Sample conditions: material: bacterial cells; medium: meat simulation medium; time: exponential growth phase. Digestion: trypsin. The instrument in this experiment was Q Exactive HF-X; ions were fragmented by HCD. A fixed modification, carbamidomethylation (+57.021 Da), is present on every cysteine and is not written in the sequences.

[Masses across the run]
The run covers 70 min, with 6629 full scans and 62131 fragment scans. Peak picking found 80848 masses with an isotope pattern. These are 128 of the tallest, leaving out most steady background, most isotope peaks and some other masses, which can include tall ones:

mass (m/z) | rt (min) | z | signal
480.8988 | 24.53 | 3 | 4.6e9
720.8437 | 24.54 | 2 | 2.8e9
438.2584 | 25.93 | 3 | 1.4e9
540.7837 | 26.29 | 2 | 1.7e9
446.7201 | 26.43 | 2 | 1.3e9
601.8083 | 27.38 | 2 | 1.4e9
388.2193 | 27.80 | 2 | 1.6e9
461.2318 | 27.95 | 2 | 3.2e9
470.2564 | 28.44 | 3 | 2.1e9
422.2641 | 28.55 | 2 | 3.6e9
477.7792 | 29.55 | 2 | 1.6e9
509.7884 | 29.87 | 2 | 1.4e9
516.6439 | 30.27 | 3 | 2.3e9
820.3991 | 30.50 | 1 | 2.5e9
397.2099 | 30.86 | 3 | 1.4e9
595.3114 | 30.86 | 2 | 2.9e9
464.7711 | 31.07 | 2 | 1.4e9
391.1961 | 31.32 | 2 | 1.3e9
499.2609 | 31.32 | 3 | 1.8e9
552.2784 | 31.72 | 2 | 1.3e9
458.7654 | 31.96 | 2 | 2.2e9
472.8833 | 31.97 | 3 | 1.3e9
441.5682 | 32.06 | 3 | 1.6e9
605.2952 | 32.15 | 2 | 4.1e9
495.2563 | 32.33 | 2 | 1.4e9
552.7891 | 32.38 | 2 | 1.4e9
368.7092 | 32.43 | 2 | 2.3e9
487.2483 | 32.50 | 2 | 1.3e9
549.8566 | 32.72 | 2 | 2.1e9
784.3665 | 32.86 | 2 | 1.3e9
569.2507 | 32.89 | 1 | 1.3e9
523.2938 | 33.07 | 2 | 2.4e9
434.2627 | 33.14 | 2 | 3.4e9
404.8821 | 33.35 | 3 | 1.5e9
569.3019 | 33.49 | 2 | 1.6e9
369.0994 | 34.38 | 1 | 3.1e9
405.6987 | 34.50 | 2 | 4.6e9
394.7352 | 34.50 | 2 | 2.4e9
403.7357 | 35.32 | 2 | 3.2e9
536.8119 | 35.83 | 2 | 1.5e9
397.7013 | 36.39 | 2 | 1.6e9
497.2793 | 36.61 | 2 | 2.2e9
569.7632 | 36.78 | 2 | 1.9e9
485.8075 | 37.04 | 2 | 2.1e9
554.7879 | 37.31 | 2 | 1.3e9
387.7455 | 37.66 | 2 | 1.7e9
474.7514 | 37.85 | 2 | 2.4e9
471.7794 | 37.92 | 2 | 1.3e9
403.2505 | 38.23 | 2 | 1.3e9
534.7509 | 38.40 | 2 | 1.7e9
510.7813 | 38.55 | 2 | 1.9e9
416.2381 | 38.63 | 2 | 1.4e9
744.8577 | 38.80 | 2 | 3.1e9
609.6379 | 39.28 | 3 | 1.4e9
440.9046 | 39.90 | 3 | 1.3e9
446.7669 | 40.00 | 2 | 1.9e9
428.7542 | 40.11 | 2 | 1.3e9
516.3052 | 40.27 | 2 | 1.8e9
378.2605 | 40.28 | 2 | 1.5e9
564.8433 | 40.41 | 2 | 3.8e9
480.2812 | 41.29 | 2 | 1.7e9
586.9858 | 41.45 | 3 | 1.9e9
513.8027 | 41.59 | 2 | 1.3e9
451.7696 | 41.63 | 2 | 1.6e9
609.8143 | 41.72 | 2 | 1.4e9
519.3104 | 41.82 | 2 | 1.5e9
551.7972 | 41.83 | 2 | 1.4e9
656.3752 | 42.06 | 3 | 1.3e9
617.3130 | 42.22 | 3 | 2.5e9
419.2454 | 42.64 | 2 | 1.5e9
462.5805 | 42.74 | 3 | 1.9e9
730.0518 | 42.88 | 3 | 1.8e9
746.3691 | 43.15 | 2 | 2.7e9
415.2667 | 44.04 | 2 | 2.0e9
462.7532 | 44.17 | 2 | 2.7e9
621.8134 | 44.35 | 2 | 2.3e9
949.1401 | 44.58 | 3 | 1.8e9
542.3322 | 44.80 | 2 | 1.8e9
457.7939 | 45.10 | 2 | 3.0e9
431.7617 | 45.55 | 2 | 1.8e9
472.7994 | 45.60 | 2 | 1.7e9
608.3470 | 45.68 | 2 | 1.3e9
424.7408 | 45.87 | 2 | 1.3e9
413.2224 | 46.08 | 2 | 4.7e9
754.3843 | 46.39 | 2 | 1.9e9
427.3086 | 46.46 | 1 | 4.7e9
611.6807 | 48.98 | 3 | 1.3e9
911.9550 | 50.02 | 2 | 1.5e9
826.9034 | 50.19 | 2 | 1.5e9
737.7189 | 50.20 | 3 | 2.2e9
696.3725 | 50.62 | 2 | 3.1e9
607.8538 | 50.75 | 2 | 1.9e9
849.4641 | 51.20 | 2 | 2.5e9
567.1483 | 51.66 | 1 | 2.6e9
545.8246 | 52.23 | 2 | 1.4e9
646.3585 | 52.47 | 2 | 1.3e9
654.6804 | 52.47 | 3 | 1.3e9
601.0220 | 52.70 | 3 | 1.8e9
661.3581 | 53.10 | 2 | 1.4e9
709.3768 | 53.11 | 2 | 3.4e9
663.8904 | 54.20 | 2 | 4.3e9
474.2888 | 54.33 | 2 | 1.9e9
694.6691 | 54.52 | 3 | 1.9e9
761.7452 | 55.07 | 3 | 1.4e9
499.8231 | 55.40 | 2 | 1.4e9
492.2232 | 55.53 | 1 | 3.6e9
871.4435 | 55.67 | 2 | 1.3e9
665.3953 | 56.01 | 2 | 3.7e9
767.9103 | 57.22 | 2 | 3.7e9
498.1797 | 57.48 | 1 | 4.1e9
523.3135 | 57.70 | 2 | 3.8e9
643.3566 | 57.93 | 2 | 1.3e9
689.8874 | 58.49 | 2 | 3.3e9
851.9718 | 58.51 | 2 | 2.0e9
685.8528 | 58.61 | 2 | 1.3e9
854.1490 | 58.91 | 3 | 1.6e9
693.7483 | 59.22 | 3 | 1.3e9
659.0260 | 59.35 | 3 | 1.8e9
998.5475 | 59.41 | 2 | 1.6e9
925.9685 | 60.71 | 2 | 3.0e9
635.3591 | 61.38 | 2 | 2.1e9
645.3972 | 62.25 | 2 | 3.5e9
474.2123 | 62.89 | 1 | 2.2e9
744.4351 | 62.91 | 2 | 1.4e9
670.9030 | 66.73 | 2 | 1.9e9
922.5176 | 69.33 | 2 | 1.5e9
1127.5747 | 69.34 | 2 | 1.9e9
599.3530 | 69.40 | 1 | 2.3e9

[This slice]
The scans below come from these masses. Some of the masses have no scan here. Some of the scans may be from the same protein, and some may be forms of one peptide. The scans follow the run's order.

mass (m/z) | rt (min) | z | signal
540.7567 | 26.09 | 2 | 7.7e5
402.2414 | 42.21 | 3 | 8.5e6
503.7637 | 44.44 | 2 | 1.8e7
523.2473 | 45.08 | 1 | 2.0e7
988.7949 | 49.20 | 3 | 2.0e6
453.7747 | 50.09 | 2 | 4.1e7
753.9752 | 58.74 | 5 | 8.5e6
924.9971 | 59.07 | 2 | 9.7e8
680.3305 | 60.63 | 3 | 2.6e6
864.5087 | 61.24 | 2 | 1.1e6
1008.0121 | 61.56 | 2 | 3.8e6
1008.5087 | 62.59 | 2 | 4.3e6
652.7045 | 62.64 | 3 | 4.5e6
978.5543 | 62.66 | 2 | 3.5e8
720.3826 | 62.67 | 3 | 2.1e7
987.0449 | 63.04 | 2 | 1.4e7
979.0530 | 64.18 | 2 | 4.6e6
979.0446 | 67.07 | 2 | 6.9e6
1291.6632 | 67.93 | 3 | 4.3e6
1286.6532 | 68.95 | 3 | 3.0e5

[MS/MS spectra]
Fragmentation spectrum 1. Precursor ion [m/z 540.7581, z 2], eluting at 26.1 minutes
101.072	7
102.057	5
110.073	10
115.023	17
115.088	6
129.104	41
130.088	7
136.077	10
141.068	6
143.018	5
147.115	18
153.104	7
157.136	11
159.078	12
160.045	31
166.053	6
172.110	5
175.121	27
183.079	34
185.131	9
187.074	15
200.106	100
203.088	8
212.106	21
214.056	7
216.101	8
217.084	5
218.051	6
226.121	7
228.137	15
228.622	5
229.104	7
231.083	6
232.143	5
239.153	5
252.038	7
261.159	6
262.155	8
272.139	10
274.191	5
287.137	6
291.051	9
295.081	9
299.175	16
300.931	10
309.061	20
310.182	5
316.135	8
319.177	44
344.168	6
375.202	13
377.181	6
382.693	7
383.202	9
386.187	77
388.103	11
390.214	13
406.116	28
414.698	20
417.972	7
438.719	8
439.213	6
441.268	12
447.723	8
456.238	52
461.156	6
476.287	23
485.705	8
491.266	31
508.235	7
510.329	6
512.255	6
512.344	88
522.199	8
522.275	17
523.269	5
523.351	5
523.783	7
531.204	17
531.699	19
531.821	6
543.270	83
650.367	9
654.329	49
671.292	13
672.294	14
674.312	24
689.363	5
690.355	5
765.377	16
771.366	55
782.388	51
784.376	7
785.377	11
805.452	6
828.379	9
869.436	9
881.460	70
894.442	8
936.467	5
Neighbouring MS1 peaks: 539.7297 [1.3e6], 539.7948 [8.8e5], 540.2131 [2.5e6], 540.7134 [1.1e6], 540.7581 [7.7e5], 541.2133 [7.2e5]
Proposed sequence: GEEDKFAER 0.85; else another sequence or form 0.15
Fragment assignments:
102.057  Imm-E
159.078  a2
175.121  y1
187.074  b2
287.137  y2-NH3
375.202  y3
383.202  y6²⁺
438.719  y7-H2O²⁺
439.213  y7-NH3²⁺
447.723  y7²⁺
522.275  y4
650.367  y5
894.442  y7

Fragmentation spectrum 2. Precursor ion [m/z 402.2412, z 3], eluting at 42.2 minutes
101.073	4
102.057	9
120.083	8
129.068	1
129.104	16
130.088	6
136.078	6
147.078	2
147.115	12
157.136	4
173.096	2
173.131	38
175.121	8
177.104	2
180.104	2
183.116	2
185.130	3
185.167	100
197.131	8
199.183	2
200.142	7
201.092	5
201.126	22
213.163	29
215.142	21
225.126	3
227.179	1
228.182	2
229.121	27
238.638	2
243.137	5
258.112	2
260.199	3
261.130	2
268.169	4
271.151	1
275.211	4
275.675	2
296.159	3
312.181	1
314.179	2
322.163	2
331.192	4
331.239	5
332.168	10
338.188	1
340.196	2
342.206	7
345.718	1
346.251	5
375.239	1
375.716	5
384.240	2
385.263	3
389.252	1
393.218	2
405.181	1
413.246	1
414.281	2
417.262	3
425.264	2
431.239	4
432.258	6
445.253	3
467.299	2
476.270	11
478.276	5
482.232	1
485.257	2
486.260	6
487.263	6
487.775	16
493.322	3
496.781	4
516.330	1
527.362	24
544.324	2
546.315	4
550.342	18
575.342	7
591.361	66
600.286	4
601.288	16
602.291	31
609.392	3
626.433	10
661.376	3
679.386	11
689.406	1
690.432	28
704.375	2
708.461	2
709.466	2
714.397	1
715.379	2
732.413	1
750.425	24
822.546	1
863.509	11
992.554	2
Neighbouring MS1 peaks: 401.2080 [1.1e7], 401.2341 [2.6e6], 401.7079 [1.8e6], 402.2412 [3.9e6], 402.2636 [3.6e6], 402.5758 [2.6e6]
Proposed sequence: IVELAEGFAKK 0.99
Fragment assignments:
102.057  Imm-E
120.083  Imm-F
129.104  y1-H2O
130.088  y1-NH3
147.115  y1
185.167  a2
213.163  b2
258.112  int. AEG
275.211  y2
275.675  y5²⁺
331.192  y6-H2O²⁺
340.196  y6²⁺
342.206  b3
346.251  y3
375.716  y7²⁺
405.181  int. AEGF
413.246  int. VELA
432.258  y8²⁺
487.775  y9-H2O²⁺
493.322  y4
496.781  y9²⁺
546.315  y10²⁺
550.342  y5
661.376  y6-H2O
679.386  y6
732.413  y7-H2O
750.425  y7
863.509  y8
992.554  y9
Likely also present: IVLM[Oxidation]AIK (2+), giving y2 260.199, y3 331.239, y4 478.276, b5 544.324, y5 591.361, y6 690.432

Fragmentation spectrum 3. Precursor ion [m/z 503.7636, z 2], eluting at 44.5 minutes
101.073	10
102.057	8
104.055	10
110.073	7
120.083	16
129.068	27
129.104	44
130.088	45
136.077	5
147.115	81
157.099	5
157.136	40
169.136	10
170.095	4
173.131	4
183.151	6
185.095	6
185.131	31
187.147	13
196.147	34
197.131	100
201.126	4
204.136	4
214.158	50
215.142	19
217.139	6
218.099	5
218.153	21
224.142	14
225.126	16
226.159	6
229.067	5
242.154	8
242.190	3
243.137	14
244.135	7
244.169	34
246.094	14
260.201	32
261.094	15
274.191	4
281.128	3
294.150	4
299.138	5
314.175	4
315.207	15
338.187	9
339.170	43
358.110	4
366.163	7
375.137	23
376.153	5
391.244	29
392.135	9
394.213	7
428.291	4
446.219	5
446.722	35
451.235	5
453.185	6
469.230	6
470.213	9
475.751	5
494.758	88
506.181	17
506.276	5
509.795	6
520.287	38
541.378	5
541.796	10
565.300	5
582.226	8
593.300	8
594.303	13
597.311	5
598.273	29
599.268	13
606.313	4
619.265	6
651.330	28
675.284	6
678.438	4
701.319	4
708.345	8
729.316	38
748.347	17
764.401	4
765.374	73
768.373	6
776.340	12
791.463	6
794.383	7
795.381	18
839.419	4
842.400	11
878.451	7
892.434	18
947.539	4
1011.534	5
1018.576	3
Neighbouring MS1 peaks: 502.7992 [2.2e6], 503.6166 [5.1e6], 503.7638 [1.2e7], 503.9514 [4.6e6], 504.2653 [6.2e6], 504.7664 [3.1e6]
Proposed sequence: QINMEMIK 0.99
Fragment assignments:
101.073  a1
102.057  Imm-E
104.055  Imm-M
129.104  y1-H2O
130.088  y1-NH3
147.115  y1
214.158  a2
218.099  int. NM-CO
224.142  b2-H2O
225.126  b2-NH3
242.154  b2
242.190  y2-H2O
246.094  int. NM
260.201  y2
261.094  int. ME
338.187  b3-H2O
339.170  b3-NH3
375.137  int. NME
391.244  y3
392.135  int. MEM
469.230  b4-H2O
470.213  b4-NH3
494.758  p-H2O²⁺
506.181  int. NMEM
520.287  y4
598.273  b5-H2O
651.330  y5
729.316  b6-H2O
748.347  y6-NH3
765.374  y6
842.400  b7-H2O

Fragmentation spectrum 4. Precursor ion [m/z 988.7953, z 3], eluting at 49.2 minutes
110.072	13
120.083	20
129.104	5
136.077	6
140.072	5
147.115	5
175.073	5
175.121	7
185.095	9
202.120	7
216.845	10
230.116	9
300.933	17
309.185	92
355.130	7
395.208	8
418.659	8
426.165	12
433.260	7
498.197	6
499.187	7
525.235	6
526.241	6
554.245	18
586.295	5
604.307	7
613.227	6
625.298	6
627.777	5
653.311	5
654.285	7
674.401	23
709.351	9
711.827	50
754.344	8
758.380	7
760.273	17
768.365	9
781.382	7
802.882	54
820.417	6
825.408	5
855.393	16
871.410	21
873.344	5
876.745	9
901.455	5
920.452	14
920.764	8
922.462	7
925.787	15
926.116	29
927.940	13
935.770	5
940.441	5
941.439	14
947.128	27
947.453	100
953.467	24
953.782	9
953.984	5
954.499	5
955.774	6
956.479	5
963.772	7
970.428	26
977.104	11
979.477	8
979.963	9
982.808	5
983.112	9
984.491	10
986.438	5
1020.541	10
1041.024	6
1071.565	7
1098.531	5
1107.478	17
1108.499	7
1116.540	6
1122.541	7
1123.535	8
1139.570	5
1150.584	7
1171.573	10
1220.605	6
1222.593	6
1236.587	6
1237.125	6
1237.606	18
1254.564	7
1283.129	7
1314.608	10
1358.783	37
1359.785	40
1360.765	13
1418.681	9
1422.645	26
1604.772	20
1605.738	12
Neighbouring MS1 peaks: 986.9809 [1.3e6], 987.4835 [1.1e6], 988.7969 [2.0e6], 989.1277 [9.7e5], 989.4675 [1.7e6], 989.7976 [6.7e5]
Proposed sequence: QTGN[Deamidated]ENM[Oxidation]IILHCLPAFHDTETEYGR isolated at M+1 0.40; else QTGNEN[Deamidated]M[Oxidation]IILHCLPAFHDTETEYGR isolated at M+1 0.35; else Q[Deamidated]TGNENM[Oxidation]IILHCLPAFHDTETEYGR isolated at M+1 0.10; else another sequence or form 0.15
Fragment assignments for the leading candidate:
110.072  Imm-H
120.083  Imm-F
136.077  Imm-Y
175.121  y1
202.120  a2
230.116  b2
395.208  y3
554.245  y9²⁺
625.298  y5
627.777  y10²⁺
654.285  y11-H2O²⁺
711.827  y12²⁺
754.344  y6
768.365  y13²⁺
855.393  y7
970.428  y8
1107.478  y9
1254.564  y10
1422.645  y12

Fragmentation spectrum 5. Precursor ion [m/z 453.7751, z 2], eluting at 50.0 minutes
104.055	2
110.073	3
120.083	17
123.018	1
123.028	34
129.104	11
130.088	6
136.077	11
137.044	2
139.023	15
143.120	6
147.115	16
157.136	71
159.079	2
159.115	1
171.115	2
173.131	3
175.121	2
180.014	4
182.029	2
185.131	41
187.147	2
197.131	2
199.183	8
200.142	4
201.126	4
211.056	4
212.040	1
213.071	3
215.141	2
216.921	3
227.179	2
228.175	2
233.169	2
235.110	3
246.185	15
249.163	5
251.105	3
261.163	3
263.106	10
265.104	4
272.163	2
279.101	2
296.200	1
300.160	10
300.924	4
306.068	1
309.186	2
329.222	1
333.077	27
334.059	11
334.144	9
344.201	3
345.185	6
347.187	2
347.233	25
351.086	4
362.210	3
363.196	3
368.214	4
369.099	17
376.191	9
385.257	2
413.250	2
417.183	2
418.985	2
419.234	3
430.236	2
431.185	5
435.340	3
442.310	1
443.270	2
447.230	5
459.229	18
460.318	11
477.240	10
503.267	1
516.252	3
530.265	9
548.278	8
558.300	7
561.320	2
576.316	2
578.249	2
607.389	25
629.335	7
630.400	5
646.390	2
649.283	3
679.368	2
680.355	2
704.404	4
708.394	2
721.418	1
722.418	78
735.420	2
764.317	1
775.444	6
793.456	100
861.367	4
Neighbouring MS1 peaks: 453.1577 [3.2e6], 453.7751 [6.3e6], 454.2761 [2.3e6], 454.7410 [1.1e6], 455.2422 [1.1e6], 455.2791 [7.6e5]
Proposed sequence: IADFLTVK 0.99
Fragment assignments:
120.083  Imm-F
129.104  y1-H2O
130.088  y1-NH3
147.115  y1
157.136  a2
173.131  int. TV-CO
185.131  b2
187.147  int. LT-CO
197.131  int. LT-H2O
201.126  int. TV
215.141  int. LT
228.175  y2-H2O
233.169  int. FL-CO
235.110  int. DF-CO
246.185  y2
261.163  int. FL
263.106  int. DF
272.163  a3
300.160  b3
329.222  y3-H2O
334.144  int. ADF
344.201  int. FLT-H2O
347.233  y3
362.210  int. FLT
376.191  int. DFL
419.234  a4
442.310  y4-H2O
447.230  b4
460.318  y4
477.240  int. DFLT
607.389  y5
704.404  y6-H2O
722.418  y6
775.444  y7-H2O
793.456  y7

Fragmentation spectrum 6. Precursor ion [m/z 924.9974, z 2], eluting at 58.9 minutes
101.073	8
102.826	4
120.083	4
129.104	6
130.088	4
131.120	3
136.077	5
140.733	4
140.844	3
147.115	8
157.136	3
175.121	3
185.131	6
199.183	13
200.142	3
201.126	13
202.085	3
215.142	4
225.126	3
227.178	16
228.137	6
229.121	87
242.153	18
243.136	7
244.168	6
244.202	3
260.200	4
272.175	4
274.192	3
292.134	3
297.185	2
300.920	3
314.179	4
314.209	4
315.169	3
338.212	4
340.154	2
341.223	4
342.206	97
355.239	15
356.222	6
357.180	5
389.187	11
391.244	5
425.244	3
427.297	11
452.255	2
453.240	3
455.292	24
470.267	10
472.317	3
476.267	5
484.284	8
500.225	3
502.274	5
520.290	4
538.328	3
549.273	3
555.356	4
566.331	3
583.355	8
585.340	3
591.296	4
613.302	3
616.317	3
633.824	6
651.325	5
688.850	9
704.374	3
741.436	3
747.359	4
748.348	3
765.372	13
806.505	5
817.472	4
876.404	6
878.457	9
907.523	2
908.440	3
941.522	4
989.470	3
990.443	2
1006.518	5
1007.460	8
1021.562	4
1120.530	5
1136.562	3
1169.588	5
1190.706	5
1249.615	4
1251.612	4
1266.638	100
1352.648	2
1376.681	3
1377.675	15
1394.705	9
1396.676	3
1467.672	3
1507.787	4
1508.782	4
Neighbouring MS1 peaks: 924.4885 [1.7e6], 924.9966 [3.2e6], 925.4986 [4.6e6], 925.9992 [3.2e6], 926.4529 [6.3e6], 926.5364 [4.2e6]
Against scan 3, this peptide measures about 842.47 Da heavier. The peaks in common include scan 3's y1, y2, y3, y4, y5 and y6.
Proposed sequence: VELLQPYQINMEMIK 0.99
Fragment assignments:
101.073  Imm-Q
129.104  y1-H2O
130.088  y1-NH3
136.077  Imm-Y
147.115  y1
199.183  int. LL-CO
200.142  int. IN-CO
201.126  a2
215.142  int. EL-CO
225.126  int. EL-H2O
227.178  int. LL
228.137  int. IN
229.121  b2
242.153  int. LQ
243.136  int. EL
260.200  y2
292.134  int. YQ
314.209  a3
338.212  int. ELL-H2O
342.206  b3
355.239  int. LLQ
356.222  int. ELL
389.187  int. QPY
391.244  y3
427.297  a4
455.292  b4
484.284  int. ELLQ
502.274  y4-H2O
520.290  y4
555.356  a5
566.331  b5-NH3
583.355  b5
616.317  int. PYQIN
633.824  y10²⁺
651.325  y5
688.850  y11-H2O²⁺
747.359  y6-H2O
748.348  y6-NH3
765.372  y6
878.457  y7
1006.518  y8
1169.588  y9
1249.615  y10-NH3
1266.638  y10
1376.681  y11-H2O
1377.675  y11-NH3
1394.705  y11
1507.787  y12
1508.782  y12 isotope

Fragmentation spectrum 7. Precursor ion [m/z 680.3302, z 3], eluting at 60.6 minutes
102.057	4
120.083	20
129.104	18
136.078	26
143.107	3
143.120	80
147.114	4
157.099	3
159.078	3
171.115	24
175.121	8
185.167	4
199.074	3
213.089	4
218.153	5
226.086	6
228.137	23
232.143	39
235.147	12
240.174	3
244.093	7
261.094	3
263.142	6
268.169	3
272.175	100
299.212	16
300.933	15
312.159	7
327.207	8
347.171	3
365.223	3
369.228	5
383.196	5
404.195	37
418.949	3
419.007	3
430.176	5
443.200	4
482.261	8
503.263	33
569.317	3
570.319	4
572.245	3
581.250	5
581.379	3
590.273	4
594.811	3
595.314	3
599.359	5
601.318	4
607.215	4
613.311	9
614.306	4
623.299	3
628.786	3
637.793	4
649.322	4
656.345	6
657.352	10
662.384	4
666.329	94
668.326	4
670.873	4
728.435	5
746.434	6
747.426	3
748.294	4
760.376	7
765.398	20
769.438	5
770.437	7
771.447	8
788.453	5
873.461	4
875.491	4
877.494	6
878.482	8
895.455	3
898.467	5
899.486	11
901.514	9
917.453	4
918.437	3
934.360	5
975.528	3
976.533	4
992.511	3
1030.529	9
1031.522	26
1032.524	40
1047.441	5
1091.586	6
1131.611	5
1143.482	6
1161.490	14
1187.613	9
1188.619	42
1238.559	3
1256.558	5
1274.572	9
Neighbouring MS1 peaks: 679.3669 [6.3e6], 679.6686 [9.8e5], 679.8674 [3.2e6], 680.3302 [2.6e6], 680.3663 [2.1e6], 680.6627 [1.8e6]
Proposed sequence: ENFGYLEGINLVYVGDGR + an aluminium ion in place of three protons (+23.958 Da) (site open) 0.90
Fragment assignments:
102.057  a1
120.083  Imm-F
136.078  Imm-Y
175.121  y1
226.086  b2-H2O
232.143  y2
244.093  b2
327.207  int. NLV
347.171  y3
383.196  y7²⁺
404.195  y4
430.176  b4-H2O
503.263  y5
649.322  y12-H2O²⁺
666.329  y6
765.398  y7
878.482  y8
934.360  b8
992.511  y9
1047.441  b9
1143.482  b10-H2O
1161.490  b10
1256.558  b11-H2O
1274.572  b11

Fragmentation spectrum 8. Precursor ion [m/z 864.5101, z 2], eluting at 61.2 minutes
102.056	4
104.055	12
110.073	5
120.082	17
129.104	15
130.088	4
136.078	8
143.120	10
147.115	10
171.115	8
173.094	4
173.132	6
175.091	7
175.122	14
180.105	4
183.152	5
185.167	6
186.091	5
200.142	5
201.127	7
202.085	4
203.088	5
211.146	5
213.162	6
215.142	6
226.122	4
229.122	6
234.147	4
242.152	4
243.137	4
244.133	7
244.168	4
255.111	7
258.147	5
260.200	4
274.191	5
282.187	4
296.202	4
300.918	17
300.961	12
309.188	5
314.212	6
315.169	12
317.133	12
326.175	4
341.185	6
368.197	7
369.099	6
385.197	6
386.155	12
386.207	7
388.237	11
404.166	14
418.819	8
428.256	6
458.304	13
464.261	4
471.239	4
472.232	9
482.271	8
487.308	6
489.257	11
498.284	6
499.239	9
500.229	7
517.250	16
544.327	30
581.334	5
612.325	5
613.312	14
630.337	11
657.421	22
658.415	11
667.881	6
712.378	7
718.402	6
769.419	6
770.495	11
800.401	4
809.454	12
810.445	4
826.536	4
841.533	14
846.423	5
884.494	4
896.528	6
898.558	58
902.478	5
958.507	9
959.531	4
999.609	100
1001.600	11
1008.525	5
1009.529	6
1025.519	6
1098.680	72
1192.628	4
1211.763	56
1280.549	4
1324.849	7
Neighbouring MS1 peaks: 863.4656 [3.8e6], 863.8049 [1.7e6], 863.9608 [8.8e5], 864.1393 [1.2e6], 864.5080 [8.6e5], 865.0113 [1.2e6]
Proposed sequence: MANSLLVTGAILGVNVR 0.99
Fragment assignments:
104.055  Imm-M
143.120  int. LG-CO
171.115  int. LG
173.132  int. SL-CO
175.091  a2
175.122  y1
185.167  int. LV-CO
186.091  int. AN
201.127  int. SL
202.085  int. NS
203.088  b2
213.162  int. LV
242.152  int. GAI
258.147  int. VTG
274.191  y2
296.202  int. SLL-H2O
314.212  int. SLL
315.169  int. NSL
317.133  b3
386.155  b4-H2O
386.207  int. ANSL
388.237  y3
404.166  b4
428.256  int. NSLL
487.308  y4
489.257  a5
499.239  b5-H2O
500.229  b5-NH3
517.250  b5
544.327  y5
612.325  b6-H2O
613.312  b6-NH3
630.337  b6
657.421  y6
712.378  b7-NH3
770.495  y7
841.533  y8
898.558  y9
958.507  b10
999.609  y10
1098.680  y11
1211.763  y12
1324.849  y13

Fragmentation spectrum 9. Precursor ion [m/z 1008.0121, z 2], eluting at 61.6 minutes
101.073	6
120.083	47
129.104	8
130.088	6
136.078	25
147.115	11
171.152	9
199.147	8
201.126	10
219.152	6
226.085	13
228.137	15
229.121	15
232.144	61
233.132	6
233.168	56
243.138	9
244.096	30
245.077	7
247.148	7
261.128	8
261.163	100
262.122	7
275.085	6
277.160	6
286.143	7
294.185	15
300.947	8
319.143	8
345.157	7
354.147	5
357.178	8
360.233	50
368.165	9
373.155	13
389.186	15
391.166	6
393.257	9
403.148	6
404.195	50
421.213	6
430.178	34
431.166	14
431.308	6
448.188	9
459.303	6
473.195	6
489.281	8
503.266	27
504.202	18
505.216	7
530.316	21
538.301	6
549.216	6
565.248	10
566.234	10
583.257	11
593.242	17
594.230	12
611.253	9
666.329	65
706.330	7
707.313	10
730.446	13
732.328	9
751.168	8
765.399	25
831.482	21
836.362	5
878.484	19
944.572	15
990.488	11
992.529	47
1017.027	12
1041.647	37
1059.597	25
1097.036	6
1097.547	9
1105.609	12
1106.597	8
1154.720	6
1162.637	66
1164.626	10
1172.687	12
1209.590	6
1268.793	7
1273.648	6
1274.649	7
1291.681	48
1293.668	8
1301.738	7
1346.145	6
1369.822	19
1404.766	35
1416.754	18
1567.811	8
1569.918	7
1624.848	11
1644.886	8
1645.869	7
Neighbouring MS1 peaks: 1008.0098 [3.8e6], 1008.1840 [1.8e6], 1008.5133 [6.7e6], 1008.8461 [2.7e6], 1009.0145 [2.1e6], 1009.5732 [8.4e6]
Compared with scan 7, the neutral mass is about 23.96 Da lighter. Recurring here: that scan's b2, y2, y4, y5, y6, y7, y8 and y9.
Proposed sequence: ENFGYLEGINLVYVGDGR 0.99
Fragment assignments:
120.083  Imm-F
136.078  Imm-Y
226.085  b2-H2O
228.137  int. IN
232.144  y2
243.138  int. LE
244.096  b2
262.122  int. NF
277.160  int. YL
319.143  int. NFG
368.165  int. FGY
373.155  b3-H2O
391.166  b3
404.195  y4
430.178  b4-H2O
431.166  b4-NH3
448.188  b4
503.266  y5
583.257  a5
593.242  b5-H2O
594.230  b5-NH3
611.253  b5
666.329  y6
706.330  b6-H2O
707.313  b6-NH3
765.399  y7
836.362  b7-NH3
878.484  y8
992.529  y9
1105.609  y10
1162.637  y11
1274.649  y12-NH3
1291.681  y12
1404.766  y13
1624.848  y15

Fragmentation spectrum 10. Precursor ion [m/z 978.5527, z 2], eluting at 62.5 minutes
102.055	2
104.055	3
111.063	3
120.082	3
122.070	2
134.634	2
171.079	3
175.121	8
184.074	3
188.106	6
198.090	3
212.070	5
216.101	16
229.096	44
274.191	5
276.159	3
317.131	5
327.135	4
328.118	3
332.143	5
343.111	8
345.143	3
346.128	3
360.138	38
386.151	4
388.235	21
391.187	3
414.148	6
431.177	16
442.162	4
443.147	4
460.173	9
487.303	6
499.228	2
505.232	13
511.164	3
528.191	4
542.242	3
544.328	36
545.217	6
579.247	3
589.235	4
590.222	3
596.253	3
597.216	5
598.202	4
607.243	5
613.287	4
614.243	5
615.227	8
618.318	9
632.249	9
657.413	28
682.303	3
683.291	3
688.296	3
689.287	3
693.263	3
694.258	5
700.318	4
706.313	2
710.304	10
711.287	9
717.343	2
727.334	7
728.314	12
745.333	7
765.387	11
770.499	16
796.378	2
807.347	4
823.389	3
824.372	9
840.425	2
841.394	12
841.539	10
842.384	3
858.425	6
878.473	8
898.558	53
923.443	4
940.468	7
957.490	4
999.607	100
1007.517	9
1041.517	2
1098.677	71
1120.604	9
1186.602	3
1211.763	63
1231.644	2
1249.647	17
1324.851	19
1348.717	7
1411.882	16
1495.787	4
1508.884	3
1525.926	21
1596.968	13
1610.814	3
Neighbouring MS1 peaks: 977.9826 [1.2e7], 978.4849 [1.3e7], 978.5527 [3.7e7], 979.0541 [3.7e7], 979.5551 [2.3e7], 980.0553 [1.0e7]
Relative to scan 8, the neutral mass is about 228.09 Da heavier. The peaks in common include scan 8's y6, y7, y8, y9, y10, y11, y12 and y13. Shifted by that mass: that scan's b2 to 431.177 (b4 here), b3 to 545.217 (b5 here), b4 to 632.249 (b6 here), b5 to 745.333 (b7 here), b6 to 858.425 (b8 here).
Proposed sequence: NNMANSLLVTGAILGVNVR 0.99
Fragment assignments:
104.055  Imm-M
175.121  y1
212.070  b2-NH3
229.096  b2
274.191  y2
317.131  int. NMA
332.143  a3
343.111  b3-NH3
360.138  b3
388.235  y3
414.148  b4-NH3
431.177  b4
487.303  y4
528.191  b5-NH3
544.328  y5
545.217  b5
614.243  b6-H2O
615.227  b6-NH3
632.249  b6
657.413  y6
717.343  a7
727.334  b7-H2O
728.314  b7-NH3
745.333  b7
770.499  y7
841.394  b8-NH3
841.539  y8
858.425  b8
898.558  y9
940.468  b9-NH3
957.490  b9
999.607  y10
1041.517  b10-NH3
1098.677  y11
1186.602  b12
1211.763  y12
1324.851  y13
1411.882  y14
1525.926  y15
1596.968  y16
Likely also present: NTEDFVELELFINDEK (2+), giving b2 216.101, y2 276.159, b3 345.143, y3 391.187, b4 460.173, y4 505.232, b5 607.243, y5 618.318, b6 706.313, y6 765.387, y7 878.473, y8 1007.517, y9 1120.604, y10 1249.647, y11 1348.717, y12 1495.787, y13 1610.814

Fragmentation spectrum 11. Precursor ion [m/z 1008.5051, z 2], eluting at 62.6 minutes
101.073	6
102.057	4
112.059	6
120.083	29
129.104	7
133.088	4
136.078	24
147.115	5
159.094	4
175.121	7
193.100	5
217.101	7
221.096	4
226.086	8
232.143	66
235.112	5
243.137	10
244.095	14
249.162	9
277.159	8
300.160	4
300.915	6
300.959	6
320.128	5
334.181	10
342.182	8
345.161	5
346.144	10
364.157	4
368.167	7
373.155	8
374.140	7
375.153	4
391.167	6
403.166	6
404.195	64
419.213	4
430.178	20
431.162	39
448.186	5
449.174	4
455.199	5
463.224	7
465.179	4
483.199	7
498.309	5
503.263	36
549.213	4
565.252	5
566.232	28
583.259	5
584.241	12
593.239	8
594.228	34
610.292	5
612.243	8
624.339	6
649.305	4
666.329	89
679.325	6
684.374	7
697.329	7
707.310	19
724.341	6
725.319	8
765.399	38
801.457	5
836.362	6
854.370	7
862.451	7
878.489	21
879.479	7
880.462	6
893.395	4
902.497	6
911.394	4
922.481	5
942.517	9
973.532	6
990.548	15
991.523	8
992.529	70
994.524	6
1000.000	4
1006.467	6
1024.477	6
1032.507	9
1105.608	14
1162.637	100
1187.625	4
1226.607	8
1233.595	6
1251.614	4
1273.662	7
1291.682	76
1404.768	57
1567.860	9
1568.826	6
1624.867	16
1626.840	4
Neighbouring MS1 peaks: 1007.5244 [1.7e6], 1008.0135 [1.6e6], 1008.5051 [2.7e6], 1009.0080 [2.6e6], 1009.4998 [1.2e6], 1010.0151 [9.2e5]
Proposed sequence: no confident match

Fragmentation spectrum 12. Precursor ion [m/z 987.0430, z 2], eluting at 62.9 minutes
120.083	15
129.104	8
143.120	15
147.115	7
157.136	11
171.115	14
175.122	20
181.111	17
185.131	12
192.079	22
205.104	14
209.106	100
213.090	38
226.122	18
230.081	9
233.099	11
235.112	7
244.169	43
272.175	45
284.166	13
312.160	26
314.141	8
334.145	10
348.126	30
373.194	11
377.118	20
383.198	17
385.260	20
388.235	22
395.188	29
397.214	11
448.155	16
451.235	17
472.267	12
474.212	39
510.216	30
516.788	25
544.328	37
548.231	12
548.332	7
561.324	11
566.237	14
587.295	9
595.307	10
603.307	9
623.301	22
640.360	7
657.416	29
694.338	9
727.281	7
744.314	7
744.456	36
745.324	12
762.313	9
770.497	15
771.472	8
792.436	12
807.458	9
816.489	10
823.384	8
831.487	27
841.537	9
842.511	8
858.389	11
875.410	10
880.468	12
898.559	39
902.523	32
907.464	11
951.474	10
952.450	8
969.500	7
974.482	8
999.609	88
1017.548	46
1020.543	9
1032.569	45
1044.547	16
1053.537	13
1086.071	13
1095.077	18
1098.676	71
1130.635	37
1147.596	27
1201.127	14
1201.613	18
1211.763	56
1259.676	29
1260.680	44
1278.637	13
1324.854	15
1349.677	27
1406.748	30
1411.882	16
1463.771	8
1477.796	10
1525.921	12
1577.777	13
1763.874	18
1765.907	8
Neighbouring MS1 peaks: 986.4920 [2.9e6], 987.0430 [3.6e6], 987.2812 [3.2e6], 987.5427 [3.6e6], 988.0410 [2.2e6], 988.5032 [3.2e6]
Relative to scan 10, this peptide measures about 16.98 Da heavier. Shared peaks include that scan's y8, y9, y10, y11, y12, y13, y14 and y15. Shifted by that mass: scan 10's b3 to 377.118, b4 to 448.155, b7 to 762.313, b8 to 875.410, b9 to 974.482.
Proposed sequence: NN[Deamidated]M[Oxidation]ANSLLVTGAILGVNVR 0.55; else N[Deamidated]NM[Oxidation]ANSLLVTGAILGVNVR 0.40
Fragment assignments for the leading candidate:
175.122  y1
230.081  b2
377.118  b3
388.235  y3
448.155  b4
544.328  y5
657.416  y6
744.314  b7-H2O
762.313  b7
770.497  y7
841.537  y8
875.410  b8
898.559  y9
974.482  b9
999.609  y10
1098.676  y11
1211.763  y12
1324.854  y13
1411.882  y14
1525.921  y15

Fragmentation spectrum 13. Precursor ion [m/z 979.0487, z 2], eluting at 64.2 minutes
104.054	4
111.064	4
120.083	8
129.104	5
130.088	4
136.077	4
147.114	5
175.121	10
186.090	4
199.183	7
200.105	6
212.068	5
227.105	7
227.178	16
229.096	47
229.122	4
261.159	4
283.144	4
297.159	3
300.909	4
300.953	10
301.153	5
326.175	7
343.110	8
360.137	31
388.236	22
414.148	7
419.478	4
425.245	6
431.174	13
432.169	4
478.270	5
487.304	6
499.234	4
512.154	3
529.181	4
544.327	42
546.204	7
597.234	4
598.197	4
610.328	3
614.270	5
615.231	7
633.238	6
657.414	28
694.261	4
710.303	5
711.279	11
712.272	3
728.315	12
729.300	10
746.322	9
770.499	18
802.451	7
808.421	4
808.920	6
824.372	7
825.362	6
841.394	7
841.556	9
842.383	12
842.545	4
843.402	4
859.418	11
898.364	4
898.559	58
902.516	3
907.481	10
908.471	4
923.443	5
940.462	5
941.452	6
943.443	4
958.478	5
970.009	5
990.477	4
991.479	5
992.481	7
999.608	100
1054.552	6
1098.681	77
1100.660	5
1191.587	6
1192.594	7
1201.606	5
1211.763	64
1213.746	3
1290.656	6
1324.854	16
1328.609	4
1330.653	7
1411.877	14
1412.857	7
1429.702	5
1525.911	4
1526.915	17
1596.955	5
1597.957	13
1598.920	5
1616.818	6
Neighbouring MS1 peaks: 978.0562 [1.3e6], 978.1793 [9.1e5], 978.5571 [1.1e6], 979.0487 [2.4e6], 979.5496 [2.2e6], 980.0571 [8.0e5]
Compared with scan 10, the neutral mass is about 0.99 Da heavier. Shared peaks include scan 10's y6, y7, y9, y10, y11, y12, y13 and y14. Shifted by that mass: that scan's b5 to 546.204, b6 to 633.238, b7 to 746.322, b8 to 859.418, b9 to 958.478.
Proposed sequence: NNMAN[Deamidated]SLLVTGAILGVNVR 0.99
Fragment assignments:
104.054  Imm-M
175.121  y1
199.183  int. LL-CO
212.068  b2-NH3
227.178  int. LL
229.096  b2
343.110  b3-NH3
360.137  b3
388.236  y3
414.148  b4-NH3
431.174  b4
487.304  y4
529.181  b5-NH3
544.327  y5
546.204  b5
615.231  b6-H2O
633.238  b6
657.414  y6
728.315  b7-H2O
729.300  b7-NH3
746.322  b7
770.499  y7
841.394  b8-H2O
842.383  b8-NH3
859.418  b8
898.559  y9
940.462  b9-H2O
941.452  b9-NH3
958.478  b9
999.608  y10
1098.681  y11
1211.763  y12
1324.854  y13
1411.877  y14
1526.915  y15
1597.957  y16

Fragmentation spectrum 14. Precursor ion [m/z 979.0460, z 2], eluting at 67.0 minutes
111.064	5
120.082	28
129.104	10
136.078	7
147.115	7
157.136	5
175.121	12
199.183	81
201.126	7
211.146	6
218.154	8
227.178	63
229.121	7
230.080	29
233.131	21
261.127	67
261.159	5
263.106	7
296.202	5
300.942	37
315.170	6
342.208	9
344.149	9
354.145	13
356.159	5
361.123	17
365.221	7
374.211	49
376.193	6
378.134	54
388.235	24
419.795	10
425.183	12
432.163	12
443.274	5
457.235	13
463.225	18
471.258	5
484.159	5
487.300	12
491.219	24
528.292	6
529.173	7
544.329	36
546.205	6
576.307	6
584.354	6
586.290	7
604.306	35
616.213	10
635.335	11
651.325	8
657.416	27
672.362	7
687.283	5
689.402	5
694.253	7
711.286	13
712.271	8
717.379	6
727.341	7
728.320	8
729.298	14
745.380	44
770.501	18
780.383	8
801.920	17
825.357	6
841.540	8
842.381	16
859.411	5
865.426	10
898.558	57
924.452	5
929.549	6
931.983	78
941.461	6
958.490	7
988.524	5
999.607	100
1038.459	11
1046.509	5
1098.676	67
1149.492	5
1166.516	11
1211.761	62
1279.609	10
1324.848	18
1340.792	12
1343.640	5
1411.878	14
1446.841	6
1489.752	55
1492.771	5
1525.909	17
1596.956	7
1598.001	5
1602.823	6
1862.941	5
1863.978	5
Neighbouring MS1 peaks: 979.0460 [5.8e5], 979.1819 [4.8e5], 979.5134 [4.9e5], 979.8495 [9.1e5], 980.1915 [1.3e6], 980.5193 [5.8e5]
Same precursor as scan 13, but 3 min later. A modification may sit on another residue here, which would move the fragments between the two sites. Shared peaks include scan 13's y6, y7, y9, y10, y11, y12, y13 and y14.
Proposed sequence: NN[Deamidated]MANSLLVTGAILGVNVR 0.90; else N[Deamidated]NMANSLLVTGAILGVNVR 0.10
Fragment assignments for the leading candidate:
175.121  y1
230.080  b2
315.170  int. NSL
361.123  b3
388.235  y3
432.163  b4
487.300  y4
529.173  b5-NH3
544.329  y5
546.205  b5
616.213  b6-NH3
657.416  y6
728.320  b7-H2O
729.298  b7-NH3
770.501  y7
841.540  y8
842.381  b8-NH3
859.411  b8
898.558  y9
941.461  b9-NH3
999.607  y10
1098.676  y11
1211.761  y12
1324.848  y13
1411.878  y14
1596.956  y16

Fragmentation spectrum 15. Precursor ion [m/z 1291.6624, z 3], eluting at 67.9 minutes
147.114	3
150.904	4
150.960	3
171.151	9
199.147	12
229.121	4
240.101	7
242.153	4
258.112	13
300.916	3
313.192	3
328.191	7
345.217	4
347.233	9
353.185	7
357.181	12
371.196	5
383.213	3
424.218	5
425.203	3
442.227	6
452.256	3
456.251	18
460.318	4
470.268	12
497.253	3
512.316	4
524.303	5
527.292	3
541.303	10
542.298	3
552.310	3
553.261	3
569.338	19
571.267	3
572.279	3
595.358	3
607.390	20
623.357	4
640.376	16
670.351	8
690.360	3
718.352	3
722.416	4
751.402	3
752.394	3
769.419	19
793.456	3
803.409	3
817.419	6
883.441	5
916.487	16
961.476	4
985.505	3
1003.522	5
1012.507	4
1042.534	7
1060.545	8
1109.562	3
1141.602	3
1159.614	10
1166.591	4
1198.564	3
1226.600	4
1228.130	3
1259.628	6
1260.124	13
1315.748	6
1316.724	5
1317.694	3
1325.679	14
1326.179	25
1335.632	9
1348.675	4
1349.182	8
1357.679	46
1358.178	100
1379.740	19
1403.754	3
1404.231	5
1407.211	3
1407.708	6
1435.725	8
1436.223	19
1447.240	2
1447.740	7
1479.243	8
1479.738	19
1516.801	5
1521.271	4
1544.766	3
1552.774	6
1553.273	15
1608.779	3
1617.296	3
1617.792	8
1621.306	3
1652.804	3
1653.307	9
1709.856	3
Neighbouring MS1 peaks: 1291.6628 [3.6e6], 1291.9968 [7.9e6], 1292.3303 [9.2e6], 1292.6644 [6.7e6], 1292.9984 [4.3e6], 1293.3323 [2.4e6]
Compared with scan 5, the neutral mass is about 2966.43 Da heavier. Shared peaks include scan 5's y1, y3, y4, y5, y6 and y7.
Proposed sequence: VVEQLAEFSGVPVWNGLTDEWHPTQM[Oxidation]IADFLTVK 0.99
Fragment assignments:
147.114  y1
171.151  a2
199.147  b2
229.121  int. VE
240.101  int. EQ-H2O
242.153  int. QL
258.112  int. EQ
313.192  int. QLA
328.191  b3
347.233  y3
353.185  int. EQL-H2O
357.181  int. VEQ
371.196  int. EQL
383.213  int. PVW
456.251  b4
460.318  y4
470.268  int. VEQL
497.253  int. PVWN
527.292  y9²⁺
552.310  b5-NH3
569.338  b5
607.390  y5
640.376  b6
722.416  y6
751.402  b7-H2O
752.394  b7-NH3
769.419  b7
793.456  y7
916.487  b8
985.505  b9-H2O
1003.522  b9
1042.534  b10-H2O
1060.545  b10
1109.562  y19²⁺
1141.602  b11-H2O
1159.614  b11
1166.591  y20²⁺
1259.628  y21²⁺
1260.124  y21²⁺ isotope
1315.748  y12-CH4SO
1325.679  y23-CH4SO²⁺
1326.179  y23-CH4SO²⁺ isotope
1348.675  y23-H2O²⁺
1349.182  y23-NH3²⁺
1357.679  y23²⁺
1358.178  y23²⁺ isotope
1379.740  y12
1407.211  y24²⁺
1407.708  y24²⁺ isotope
1435.725  y25²⁺
1436.223  y25²⁺ isotope
1447.240  y26-CH4SO²⁺
1447.740  y26-CH4SO²⁺ isotope
1479.243  y26²⁺
1479.738  y26²⁺ isotope
1516.801  y13
1552.774  y27²⁺
1553.273  y27²⁺ isotope
1608.779  y28-NH3²⁺
1617.296  y28²⁺
1617.792  y28²⁺ isotope

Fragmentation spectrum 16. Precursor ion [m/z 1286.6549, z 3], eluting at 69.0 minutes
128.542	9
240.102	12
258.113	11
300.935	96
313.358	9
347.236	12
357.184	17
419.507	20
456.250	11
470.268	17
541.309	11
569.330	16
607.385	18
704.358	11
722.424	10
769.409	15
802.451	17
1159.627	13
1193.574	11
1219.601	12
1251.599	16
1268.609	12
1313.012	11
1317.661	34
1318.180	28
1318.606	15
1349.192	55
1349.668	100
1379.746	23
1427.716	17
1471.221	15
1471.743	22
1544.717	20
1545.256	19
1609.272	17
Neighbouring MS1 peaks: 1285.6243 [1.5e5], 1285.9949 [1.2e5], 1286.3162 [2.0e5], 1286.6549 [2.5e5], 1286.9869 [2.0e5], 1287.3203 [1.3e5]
Proposed sequence: VVEQLAEFSGVPVWNGLTDEWHPTQMIADFLTVK isolated at M+1 0.90
Fragment assignments:
347.236  y3
456.250  b4
569.330  b5
607.385  y5
769.409  b7
1251.599  y21²⁺
1349.668  y23²⁺
1427.716  y25²⁺
1471.221  y26²⁺
1609.272  y28²⁺

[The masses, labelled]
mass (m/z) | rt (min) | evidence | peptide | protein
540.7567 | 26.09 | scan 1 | GEEDKFAER | argF
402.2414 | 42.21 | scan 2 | IVELAEGFAKK | argF
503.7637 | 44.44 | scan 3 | QINMEMIK | argF
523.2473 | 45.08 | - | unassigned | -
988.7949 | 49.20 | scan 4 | QTGN[Deamidated]ENM[Oxidation]IILHCLPAFHDTETEYGR isolated at M+1 (uncertain) | argF
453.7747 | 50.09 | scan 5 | IADFLTVK | argF
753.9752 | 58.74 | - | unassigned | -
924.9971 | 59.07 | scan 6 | VELLQPYQINMEMIK | argF
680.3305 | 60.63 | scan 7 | ENFGYLEGINLVYVGDGR and an aluminium ion in place of three protons (+23.958 Da), position not fixed by the fragments | argF
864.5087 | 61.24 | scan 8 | MANSLLVTGAILGVNVR | argF
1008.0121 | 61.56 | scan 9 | ENFGYLEGINLVYVGDGR | argF
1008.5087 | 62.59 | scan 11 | unassigned | -
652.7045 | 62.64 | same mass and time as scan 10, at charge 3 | NNMANSLLVTGAILGVNVR | argF
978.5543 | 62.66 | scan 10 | NNMANSLLVTGAILGVNVR | argF
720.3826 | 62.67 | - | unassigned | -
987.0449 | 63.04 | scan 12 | NN[Deamidated]M[Oxidation]ANSLLVTGAILGVNVR (site uncertain) | argF
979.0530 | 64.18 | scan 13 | NNMAN[Deamidated]SLLVTGAILGVNVR | argF
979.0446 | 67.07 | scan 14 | NN[Deamidated]MANSLLVTGAILGVNVR (site uncertain) | argF
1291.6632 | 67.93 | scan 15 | VVEQLAEFSGVPVWNGLTDEWHPTQM[Oxidation]IADFLTVK | argF
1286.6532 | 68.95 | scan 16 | VVEQLAEFSGVPVWNGLTDEWHPTQMIADFLTVK isolated at M+1 | argF

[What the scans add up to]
- Scans 1, 2, 3, 4, 5, 6, 7, 8, 9, 10, 12, 13, 14, 15 and 16: 10 peptides of Ornithine carbamoyltransferase (argF, A0AAW9K323). These scans cover residues 115-185, 198-208 and 238-286 of its 338 residues.